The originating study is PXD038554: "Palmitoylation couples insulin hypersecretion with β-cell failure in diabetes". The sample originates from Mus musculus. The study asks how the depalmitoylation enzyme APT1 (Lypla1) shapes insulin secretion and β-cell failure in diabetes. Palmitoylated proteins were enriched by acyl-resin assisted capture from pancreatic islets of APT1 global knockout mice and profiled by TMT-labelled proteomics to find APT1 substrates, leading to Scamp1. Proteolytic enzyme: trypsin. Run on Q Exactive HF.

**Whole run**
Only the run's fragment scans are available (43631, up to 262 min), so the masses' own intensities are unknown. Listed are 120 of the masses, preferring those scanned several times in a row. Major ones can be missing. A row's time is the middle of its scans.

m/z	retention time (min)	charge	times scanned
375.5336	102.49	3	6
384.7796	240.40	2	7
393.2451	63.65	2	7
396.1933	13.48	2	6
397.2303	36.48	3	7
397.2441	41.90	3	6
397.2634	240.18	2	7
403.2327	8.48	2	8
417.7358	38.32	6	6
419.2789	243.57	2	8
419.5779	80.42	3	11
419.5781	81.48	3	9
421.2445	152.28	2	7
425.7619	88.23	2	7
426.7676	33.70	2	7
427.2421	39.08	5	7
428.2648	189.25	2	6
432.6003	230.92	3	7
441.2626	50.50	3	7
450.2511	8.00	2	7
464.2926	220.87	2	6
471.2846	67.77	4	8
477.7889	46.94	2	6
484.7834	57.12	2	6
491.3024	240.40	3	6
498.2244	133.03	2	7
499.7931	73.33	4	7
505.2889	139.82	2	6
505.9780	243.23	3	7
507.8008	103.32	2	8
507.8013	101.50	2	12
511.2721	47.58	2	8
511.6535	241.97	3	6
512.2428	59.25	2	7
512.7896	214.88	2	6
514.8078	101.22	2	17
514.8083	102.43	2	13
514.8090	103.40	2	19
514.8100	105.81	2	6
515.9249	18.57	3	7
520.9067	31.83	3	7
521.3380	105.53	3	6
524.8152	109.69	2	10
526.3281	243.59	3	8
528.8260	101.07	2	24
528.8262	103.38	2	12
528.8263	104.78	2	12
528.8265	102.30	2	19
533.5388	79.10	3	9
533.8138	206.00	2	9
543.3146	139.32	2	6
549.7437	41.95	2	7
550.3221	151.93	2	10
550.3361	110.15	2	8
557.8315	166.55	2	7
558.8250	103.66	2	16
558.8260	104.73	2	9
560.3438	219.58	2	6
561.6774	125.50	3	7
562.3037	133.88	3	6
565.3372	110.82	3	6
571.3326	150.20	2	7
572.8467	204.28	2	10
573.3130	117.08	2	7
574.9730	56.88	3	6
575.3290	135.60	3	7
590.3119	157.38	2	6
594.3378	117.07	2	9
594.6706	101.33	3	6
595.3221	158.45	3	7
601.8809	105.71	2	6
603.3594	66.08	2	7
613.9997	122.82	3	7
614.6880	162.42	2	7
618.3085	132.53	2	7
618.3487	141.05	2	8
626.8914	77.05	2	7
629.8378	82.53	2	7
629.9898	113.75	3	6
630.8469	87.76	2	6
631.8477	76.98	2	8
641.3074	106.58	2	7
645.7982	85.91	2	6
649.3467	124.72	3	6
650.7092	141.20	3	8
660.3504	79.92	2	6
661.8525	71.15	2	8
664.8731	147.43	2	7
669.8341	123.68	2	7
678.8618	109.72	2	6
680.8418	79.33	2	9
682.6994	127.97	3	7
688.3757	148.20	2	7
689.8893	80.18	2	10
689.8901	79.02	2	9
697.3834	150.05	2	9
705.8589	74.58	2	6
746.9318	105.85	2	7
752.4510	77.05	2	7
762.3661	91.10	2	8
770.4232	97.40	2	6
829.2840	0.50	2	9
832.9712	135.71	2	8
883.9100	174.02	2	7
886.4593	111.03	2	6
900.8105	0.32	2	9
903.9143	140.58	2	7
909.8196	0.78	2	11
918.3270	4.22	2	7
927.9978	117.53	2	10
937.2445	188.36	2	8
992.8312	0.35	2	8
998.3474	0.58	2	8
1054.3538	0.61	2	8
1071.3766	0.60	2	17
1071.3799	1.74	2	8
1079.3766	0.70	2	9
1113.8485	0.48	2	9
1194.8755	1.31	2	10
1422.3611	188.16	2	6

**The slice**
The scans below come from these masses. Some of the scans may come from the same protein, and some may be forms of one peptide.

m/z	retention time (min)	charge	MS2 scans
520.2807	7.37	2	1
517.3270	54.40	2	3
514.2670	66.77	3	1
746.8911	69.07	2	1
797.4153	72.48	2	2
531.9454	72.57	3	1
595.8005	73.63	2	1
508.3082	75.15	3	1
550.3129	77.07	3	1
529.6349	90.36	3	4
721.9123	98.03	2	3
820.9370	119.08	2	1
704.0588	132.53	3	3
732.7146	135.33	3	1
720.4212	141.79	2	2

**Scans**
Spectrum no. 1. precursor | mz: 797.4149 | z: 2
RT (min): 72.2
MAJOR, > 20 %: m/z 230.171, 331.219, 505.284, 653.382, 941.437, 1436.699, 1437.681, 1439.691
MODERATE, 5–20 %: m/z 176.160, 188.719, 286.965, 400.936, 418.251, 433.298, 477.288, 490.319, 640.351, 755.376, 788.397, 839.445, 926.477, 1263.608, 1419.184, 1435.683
Peak assignments:
tag ion: 230.171
y4: 653.382
b1: 331.219
b7: 941.437
b3: 505.284
y3: 490.319
b2: 418.251
y2: 433.298
y6: 839.445
y7: 926.477
y10: 1263.608
a3: 477.288
b5: 755.376
Candidates: {"[+229.1629]-TSSYSGEYGGK[+229.1629]": 0.99}

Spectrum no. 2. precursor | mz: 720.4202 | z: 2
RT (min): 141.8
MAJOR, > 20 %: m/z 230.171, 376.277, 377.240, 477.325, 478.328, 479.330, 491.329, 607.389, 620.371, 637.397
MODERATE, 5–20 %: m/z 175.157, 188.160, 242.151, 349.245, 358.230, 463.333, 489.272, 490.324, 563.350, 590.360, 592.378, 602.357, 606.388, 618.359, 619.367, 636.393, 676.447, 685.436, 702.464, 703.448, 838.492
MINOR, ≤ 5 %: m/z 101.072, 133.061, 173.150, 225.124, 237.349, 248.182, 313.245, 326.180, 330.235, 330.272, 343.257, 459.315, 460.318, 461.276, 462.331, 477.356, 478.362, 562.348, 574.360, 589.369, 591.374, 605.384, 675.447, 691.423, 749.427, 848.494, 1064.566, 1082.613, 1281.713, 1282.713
Peak assignments:
tag ion: 230.171
y1: 376.277
b2: 489.272
b1: 358.230
b3: 602.357
y5: 838.492
b4: 749.427
a1: 330.235
y4: 691.423
y7: 1082.613
Imm-Q: 101.072
b7: 1064.566
a2: 461.276
a3: 574.360
b5: 848.494
Candidates: {"[+229.1629]-QMIFVTDK[+229.1629]": 0.60, "[+229.1629]-QMIFVDTK[+229.1629]": 0.30}
The peaks leave doubt about the order of one residue pair.

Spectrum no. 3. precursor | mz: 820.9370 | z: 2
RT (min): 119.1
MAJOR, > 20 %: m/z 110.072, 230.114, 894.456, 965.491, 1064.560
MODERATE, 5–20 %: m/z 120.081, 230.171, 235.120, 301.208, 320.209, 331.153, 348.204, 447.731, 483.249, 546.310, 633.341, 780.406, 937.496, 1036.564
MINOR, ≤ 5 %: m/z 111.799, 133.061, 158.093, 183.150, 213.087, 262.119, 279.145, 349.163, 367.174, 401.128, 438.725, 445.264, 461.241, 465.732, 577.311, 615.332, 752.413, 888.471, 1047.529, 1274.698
Peak assignments:
Imm-H: 110.072
b8: 965.491
y2: 230.114
b9: 1064.560
b7: 894.456
int PLH: 348.204
b5: 633.341
Imm-F: 120.081
tag ion: 230.171
b1: 301.208
b6: 780.406
int HP: 235.120
a9: 1036.564
b4: 546.310
a8: 937.496
y3-H2O: 349.163
y3: 367.174
b11: 1274.698
y2-NH3: 213.087
b5-H2O: 615.332
y5: 577.311
b9-NH3: 1047.529
b3: 445.264
a6: 752.413
y1: 133.061
int FN: 262.119
Candidates: {"[+229.1629]-ASGTSFNAVPLHPN": 0.99}

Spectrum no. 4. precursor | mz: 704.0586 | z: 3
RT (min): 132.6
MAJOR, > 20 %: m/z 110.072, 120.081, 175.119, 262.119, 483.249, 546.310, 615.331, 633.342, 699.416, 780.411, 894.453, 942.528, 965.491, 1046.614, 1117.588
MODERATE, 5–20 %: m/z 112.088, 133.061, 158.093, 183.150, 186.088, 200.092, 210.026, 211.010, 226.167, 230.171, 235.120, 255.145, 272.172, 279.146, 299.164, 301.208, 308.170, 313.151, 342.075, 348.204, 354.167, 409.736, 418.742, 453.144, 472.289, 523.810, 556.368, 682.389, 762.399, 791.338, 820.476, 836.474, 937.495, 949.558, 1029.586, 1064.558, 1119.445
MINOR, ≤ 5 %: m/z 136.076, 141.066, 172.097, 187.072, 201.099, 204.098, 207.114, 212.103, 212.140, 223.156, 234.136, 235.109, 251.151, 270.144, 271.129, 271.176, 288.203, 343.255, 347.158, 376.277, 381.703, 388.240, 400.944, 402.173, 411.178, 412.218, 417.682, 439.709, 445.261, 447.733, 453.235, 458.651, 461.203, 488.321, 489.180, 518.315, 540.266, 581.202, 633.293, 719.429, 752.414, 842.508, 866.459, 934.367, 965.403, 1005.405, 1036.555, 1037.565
Against scan 3, the neutral mass is about 469.29 Da heavier. Shared peaks include scan 3's b1, b3, b4, b5, b6, b7, b8 and b9. Moved by the same mass: scan 3's y2 to 699.416 (y6 here), y3 to 836.474 (y7 here), y5 to 1046.614 (y9 here).
Peak assignments:
Imm-F: 120.081
y9: 1046.614
Imm-H: 110.072
y6: 699.416
b5: 633.342
b7: 894.453
b8: 965.491
b6: 780.411
b5-H2O: 615.331
y1: 175.119
b4: 546.310
int FN: 262.119
tag ion: 230.171
int PLH: 348.204
b9: 1064.558
y7: 836.474
a8: 937.495
Imm-R-NH3: 112.088
y7++: 418.742
y1-NH3: 158.093
int PNT: 313.151
y6-NH3: 682.389
y8: 949.558
y7-H2O++: 409.736
b6-H2O: 762.399
y9++: 523.810
y9-NH3: 1029.586
int NA: 186.088
b1: 301.208
int HP: 235.120
int PNTV: 412.218
b3: 445.261
int PN: 212.103
int LH: 251.151
int SF: 235.109
b2: 388.240
int LH-CO: 223.156
a7: 866.459
a4: 518.315
int SF-CO: 207.114
y2: 288.203
a6: 752.414
y2-NH3: 271.176
y4: 488.321
Candidates: {"[+229.1629]-ASGTSFNAVPLHPNTVLR": 0.99}

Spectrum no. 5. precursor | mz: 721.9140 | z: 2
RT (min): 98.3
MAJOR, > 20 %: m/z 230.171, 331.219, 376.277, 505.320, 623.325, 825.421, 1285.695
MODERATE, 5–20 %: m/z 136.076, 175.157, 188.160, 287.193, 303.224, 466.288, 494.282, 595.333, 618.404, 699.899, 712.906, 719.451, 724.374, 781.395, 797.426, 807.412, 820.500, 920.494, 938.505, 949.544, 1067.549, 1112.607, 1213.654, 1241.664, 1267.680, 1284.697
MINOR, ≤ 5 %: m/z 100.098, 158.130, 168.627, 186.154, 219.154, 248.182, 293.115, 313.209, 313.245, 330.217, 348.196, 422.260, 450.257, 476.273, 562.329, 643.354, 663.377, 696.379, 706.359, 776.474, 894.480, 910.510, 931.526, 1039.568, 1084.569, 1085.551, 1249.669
Peak assignments:
tag ion: 230.171
y1: 376.277
b1: 331.219
b3: 623.325
b5: 825.421
y2: 505.320
b7: 1067.549
y5: 820.500
y3: 618.404
b4: 724.374
y4: 719.451
a1: 303.224
y7: 1112.607
b2: 494.282
parent-H2O++: 712.906
y6: 949.544
b6: 938.505
a3: 595.333
b5-H2O: 807.412
a2: 466.288
b6-H2O: 920.494
a5: 797.426
Imm-Y: 136.076
a4: 696.379
b2-H2O: 476.273
a6: 910.510
y6-H2O: 931.526
b4-H2O: 706.359
int YE: 293.115
Candidates: {"[+229.1629]-TYETTLEK[+229.1629]": 0.99}

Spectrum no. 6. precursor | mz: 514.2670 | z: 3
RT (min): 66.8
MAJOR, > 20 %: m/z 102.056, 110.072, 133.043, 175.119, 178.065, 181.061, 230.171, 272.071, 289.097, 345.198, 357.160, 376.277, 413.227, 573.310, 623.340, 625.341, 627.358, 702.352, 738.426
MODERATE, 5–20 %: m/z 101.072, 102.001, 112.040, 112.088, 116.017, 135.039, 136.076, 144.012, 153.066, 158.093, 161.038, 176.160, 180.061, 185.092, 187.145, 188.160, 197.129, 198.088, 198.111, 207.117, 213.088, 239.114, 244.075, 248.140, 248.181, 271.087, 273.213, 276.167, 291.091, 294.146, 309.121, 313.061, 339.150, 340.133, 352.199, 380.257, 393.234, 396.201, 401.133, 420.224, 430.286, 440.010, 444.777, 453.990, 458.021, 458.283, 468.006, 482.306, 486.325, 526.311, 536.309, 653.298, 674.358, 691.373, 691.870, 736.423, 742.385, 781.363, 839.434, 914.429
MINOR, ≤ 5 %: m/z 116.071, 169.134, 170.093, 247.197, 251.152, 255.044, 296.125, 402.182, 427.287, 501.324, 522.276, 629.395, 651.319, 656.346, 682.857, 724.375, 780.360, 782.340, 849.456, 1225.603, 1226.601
Peak assignments: no assignments
Candidates: unidentified

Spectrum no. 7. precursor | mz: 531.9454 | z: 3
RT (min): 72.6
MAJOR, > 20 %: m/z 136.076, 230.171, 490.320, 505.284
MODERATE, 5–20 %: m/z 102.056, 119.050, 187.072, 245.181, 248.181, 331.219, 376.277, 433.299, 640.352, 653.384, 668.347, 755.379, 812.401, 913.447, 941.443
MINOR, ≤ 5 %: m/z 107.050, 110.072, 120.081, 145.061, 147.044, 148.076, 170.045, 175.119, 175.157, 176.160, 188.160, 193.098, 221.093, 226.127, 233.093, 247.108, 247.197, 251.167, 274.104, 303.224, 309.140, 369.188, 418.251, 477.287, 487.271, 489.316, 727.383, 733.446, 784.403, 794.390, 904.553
The same neutral mass as scan 1, at another charge and at about the same time. Recurring here: that scan's b1, b2, b3, b5, b7, y2, y3 and y4.
Peak assignments:
Imm-Y: 136.076
y3: 490.320
tag ion: 230.171
b3: 505.284
y2: 433.299
b6: 812.401
y4: 653.384
b7: 941.443
Imm-E: 102.056
a7: 913.447
y1: 376.277
b4: 668.347
b5: 755.379
int GE: 187.072
a4: 640.352
b1: 331.219
b2: 418.251
b3-H2O: 487.271
int YG: 221.093
int SG: 145.061
a3: 477.287
b6-H2O: 794.390
a5: 727.383
a6: 784.403
a1: 303.224
int SGE: 274.104
int YG-CO: 193.098
Candidates: {"[+229.1629]-TSSYSGEYGGK[+229.1629]": 0.99}

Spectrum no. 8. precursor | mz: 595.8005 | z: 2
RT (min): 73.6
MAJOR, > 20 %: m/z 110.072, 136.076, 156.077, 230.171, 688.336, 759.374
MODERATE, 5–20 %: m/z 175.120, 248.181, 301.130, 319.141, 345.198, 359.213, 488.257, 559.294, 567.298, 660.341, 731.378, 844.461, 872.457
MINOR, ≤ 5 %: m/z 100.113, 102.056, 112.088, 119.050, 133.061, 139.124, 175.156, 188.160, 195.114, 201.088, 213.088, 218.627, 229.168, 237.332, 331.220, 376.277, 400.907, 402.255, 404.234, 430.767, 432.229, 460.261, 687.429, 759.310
Peak assignments:
y1: 156.077
Imm-H: 110.072
b5: 759.374
b4: 688.336
Imm-Y: 136.076
tag ion: 230.171
b6: 872.457
b2: 488.257
b3: 559.294
y2: 319.141
a5: 731.378
y2-H2O: 301.130
b1: 359.213
a4: 660.341
a6: 844.461
y3: 432.229
Imm-E: 102.056
a2: 460.261
int EA: 201.088
a1: 331.220
Candidates: {"[+229.1629]-EEAEALYH": 0.99}

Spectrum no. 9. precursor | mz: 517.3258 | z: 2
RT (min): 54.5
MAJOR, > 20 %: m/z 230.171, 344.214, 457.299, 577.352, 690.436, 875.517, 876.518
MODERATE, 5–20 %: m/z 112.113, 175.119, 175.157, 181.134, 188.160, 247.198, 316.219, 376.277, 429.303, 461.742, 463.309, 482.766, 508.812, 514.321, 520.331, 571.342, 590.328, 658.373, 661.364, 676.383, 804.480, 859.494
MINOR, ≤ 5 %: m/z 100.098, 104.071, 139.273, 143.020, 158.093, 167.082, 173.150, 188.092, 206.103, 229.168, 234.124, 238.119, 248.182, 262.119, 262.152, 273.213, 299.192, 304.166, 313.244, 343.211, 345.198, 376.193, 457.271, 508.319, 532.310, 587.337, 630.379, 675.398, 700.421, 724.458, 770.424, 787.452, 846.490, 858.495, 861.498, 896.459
Peak assignments:
tag ion: 230.171
y4: 577.352
b3: 457.299
parent-NH3++: 508.812
a3: 429.303
y1: 376.277
y3: 520.331
y2: 463.309
b4: 514.321
b5: 571.342
b6: 658.373
parent-H2O++: 508.319
y5-H2O: 630.379
Candidates: {"[+229.1629]-VGAGGSK[+229.1629]": 0.85, "none of these": 0.15}

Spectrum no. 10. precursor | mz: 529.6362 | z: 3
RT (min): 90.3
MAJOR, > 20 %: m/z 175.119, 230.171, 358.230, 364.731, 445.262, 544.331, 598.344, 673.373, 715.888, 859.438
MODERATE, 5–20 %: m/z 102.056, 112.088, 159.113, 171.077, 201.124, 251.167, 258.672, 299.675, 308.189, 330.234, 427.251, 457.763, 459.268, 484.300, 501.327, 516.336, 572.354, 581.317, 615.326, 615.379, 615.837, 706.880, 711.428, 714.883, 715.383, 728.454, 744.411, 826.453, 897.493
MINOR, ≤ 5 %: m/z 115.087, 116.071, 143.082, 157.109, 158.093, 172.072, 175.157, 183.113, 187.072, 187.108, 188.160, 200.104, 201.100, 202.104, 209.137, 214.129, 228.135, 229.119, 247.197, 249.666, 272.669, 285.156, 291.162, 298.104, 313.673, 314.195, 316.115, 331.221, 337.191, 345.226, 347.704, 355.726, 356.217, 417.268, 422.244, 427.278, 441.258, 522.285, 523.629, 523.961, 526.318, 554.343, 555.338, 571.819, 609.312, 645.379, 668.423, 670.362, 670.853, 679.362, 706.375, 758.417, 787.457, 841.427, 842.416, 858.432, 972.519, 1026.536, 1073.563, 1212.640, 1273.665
Peak assignments:
y6++: 364.731
b6: 859.438
y1: 175.119
b4: 673.373
b2: 445.262
y5-NH3: 598.344
b3: 544.331
b1: 358.230
tag ion: 230.171
y4-NH3: 484.300
Imm-R-NH3: 112.088
Imm-E: 102.056
y8++: 457.763
y5++: 308.189
a1: 330.234
b5: 744.411
a3: 516.336
y6-NH3: 711.428
y5-NH3++: 299.675
y4++: 251.167
y8-NH3: 897.493
y6: 728.454
b2-H2O: 427.251
y4: 501.327
int SV-CO: 159.113
y7-NH3: 826.453
int VE-CO: 201.124
y1-NH3: 158.093
y9-NH3: 1026.536
a4: 645.379
y11-NH3: 1212.640
b3-H2O: 526.318
y1-H2O: 157.109
int VE: 229.119
int EAD-H2O: 298.104
parent-NH3+++: 523.961
int NGLR: 441.258
y6-NH3++: 356.217
y7++: 422.244
int AD: 187.072
int ING: 285.156
int SV: 187.108
int IN: 228.135
y2-NH3: 314.195
a2: 417.268
parent-H2O+++: 523.629
int NG: 172.072
y10++: 571.819
b7: 972.519
int EAD: 316.115
y3-NH3: 427.278
y9++: 522.285
b6-H2O: 841.427
b6-NH3: 842.416
y2: 331.221
Candidates: {"[+229.1629]-QSVEADINGLRR": 0.99}

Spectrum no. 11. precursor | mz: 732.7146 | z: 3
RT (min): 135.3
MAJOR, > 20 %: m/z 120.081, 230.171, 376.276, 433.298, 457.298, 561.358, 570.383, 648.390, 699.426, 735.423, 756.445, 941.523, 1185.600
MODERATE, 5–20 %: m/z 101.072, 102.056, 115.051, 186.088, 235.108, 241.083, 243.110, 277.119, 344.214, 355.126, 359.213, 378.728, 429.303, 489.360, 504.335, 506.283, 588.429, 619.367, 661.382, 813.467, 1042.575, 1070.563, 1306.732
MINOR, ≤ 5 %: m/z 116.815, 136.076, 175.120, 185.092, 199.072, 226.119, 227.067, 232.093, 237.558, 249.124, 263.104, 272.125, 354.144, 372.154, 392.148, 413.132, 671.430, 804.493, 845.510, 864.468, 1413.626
Peak assignments:
Imm-F: 120.081
y2: 433.298
tag ion: 230.171
b4: 699.426
b3: 570.383
y4: 561.358
y6: 735.423
y1: 376.276
b2: 457.298
y5: 648.390
b9: 1185.600
b5: 756.445
b7: 941.523
y3: 504.335
b6: 813.467
int DF-CO: 235.108
int GQ: 186.088
b1: 344.214
Imm-E: 102.056
int FE: 277.119
int GGQ: 243.110
Imm-Q: 101.072
a2: 429.303
int GG: 115.051
y6-H2O++: 359.213
b8: 1070.563
a8: 1042.575
int EDF: 392.148
int FE-CO: 249.124
y7: 864.468
a4: 671.430
int EGGQ: 372.154
int SSG: 232.093
int DF: 263.104
Candidates: {"[+229.1629]-NLLEGGQEDFESSGAGK[+229.1629]": 0.99}

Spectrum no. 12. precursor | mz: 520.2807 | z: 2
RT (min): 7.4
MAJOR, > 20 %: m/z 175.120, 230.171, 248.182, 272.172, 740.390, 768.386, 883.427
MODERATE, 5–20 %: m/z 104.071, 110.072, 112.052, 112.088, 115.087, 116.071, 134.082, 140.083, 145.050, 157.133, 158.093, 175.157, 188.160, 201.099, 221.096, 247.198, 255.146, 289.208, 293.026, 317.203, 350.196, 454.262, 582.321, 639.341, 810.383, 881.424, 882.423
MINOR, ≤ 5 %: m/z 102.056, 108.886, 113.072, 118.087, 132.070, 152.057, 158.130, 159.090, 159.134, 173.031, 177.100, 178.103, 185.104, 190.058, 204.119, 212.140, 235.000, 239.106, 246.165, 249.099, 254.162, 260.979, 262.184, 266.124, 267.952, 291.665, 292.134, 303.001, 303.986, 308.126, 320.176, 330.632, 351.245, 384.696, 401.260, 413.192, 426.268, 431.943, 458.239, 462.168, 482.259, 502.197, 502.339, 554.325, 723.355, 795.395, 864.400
Peak assignments:
y2: 272.172
tag ion: 230.171
y1: 175.120
b5: 768.386
a5: 740.390
Imm-H: 110.072
y2-NH3: 255.146
b2: 454.262
b4: 639.341
b1: 317.203
y1-NH3: 158.093
Imm-R-NH3: 112.088
b3: 582.321
a1: 289.208
b4++: 320.176
y6: 723.355
y2-H2O: 254.162
a2: 426.268
y4: 458.239
b5++: 384.696
Imm-E: 102.056
a3: 554.325
int HQ: 266.124
Candidates: {"[+229.1629]-SHQGEPR": 0.95}

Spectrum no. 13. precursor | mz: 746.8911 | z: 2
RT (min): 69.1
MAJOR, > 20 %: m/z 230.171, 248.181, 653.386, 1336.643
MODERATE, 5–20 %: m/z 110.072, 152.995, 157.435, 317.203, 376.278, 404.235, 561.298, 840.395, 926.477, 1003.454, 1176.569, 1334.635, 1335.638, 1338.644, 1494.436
Compared with scan 7, the neutral mass is about 101.05 Da lighter. Shared peaks include scan 7's y1 and y4. Shifted by that mass: that scan's b2 to 317.203 (b1 here), b3 to 404.235 (b2 here), b7 to 840.395 (b6 here).
Peak assignments:
tag ion: 230.171
y4: 653.386
b1: 317.203
b2: 404.235
y1: 376.278
y9: 1176.569
y7: 926.477
b7: 1003.454
b6: 840.395
Candidates: {"[+229.1629]-SSYSGEYGGK[+229.1629]": 0.99}

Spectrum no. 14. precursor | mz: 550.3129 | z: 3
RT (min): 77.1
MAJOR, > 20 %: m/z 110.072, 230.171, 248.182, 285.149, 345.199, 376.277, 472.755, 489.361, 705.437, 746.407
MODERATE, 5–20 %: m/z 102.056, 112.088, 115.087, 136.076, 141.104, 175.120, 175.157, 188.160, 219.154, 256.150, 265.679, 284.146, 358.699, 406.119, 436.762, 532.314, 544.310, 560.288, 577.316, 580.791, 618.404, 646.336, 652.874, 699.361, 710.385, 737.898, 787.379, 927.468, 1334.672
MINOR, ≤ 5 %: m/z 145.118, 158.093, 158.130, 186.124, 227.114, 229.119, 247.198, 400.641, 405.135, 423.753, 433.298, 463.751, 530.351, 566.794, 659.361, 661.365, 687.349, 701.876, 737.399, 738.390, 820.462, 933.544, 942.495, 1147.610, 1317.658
Peak assignments:
tag ion: 230.171
b6++: 472.755
y4: 705.437
y1: 376.277
y2: 489.361
b1: 345.199
y9++: 652.874
b4++: 358.699
b8++: 580.791
b4-NH3: 699.361
Imm-R-NH3: 112.088
Imm-E: 102.056
y3: 618.404
parent-H2O+++: 544.310
b3: 560.288
b6-NH3: 927.468
y5: 820.462
y6: 933.544
b6-H2O++: 463.751
Candidates: {"[+229.1629]-DQSRLDSELK[+229.1629]": 0.99}

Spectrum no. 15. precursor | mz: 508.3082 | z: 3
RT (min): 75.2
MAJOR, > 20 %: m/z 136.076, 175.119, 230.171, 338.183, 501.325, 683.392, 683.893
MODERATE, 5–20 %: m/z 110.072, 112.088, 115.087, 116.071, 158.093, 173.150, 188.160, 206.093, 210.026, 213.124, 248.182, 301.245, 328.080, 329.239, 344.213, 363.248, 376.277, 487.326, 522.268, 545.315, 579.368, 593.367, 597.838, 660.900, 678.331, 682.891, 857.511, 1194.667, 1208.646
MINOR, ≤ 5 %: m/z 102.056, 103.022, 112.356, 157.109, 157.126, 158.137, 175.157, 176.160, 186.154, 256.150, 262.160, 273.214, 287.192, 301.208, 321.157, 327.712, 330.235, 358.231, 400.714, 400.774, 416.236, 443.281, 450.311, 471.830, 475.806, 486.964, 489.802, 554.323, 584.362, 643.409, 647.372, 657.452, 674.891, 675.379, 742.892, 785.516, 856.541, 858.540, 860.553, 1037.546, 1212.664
Peak assignments:
tag ion: 230.171
y1: 175.119
y2: 338.183
Imm-Y: 136.076
b5++: 501.325
b1: 329.239
y4: 522.268
y1-NH3: 158.093
b3: 545.315
y8++: 597.838
b7++: 593.367
Imm-R-NH3: 112.088
a1: 301.245
y8: 1194.667
y2-NH3: 321.157
Imm-E: 102.056
y7++: 554.323
y1-H2O: 157.109
b7-H2O++: 584.362
y6++: 489.802
Candidates: {"[+229.1629]-VSEVK[+229.1629]PSYR": 0.99}

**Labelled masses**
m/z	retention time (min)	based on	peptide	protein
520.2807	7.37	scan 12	[+229.1629]-SHQGEPR	-
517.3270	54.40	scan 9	[+229.1629]-VGAGGSK[+229.1629]	Purb
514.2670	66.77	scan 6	no label	-
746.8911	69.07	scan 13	[+229.1629]-SSYSGEYGGK[+229.1629]	Zg16
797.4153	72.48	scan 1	[+229.1629]-TSSYSGEYGGK[+229.1629]	Zg16
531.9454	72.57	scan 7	[+229.1629]-TSSYSGEYGGK[+229.1629]	Zg16
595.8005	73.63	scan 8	[+229.1629]-EEAEALYH	-
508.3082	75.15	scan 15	[+229.1629]-VSEVK[+229.1629]PSYR	Purb
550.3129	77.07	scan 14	[+229.1629]-DQSRLDSELK[+229.1629]	-
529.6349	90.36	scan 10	[+229.1629]-QSVEADINGLRR	-
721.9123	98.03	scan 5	[+229.1629]-TYETTLEK[+229.1629]	-
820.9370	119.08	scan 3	[+229.1629]-ASGTSFNAVPLHPN	Zg16
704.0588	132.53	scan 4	[+229.1629]-ASGTSFNAVPLHPNTVLR	Zg16
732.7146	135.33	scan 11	[+229.1629]-NLLEGGQEDFESSGAGK[+229.1629]	-
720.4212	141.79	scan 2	[+229.1629]-QMIFVTDK[+229.1629] (uncertain)	Zg16, if the peptide is right

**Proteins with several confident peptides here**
- Scans 1, 3, 4, 7 and 13: 4 peptides of Zymogen granule membrane protein 16 (Zg16, Q8K0C5). These scans cover residues 23-33 and 123-140 of its 167 residues. Scan 2 may belong here too.
- Scans 9 and 15: 2 peptides of Transcriptional regulator protein Pur-beta (Purb, O35295). These scans cover residues 76-82 and 259-267 of its 324 residues.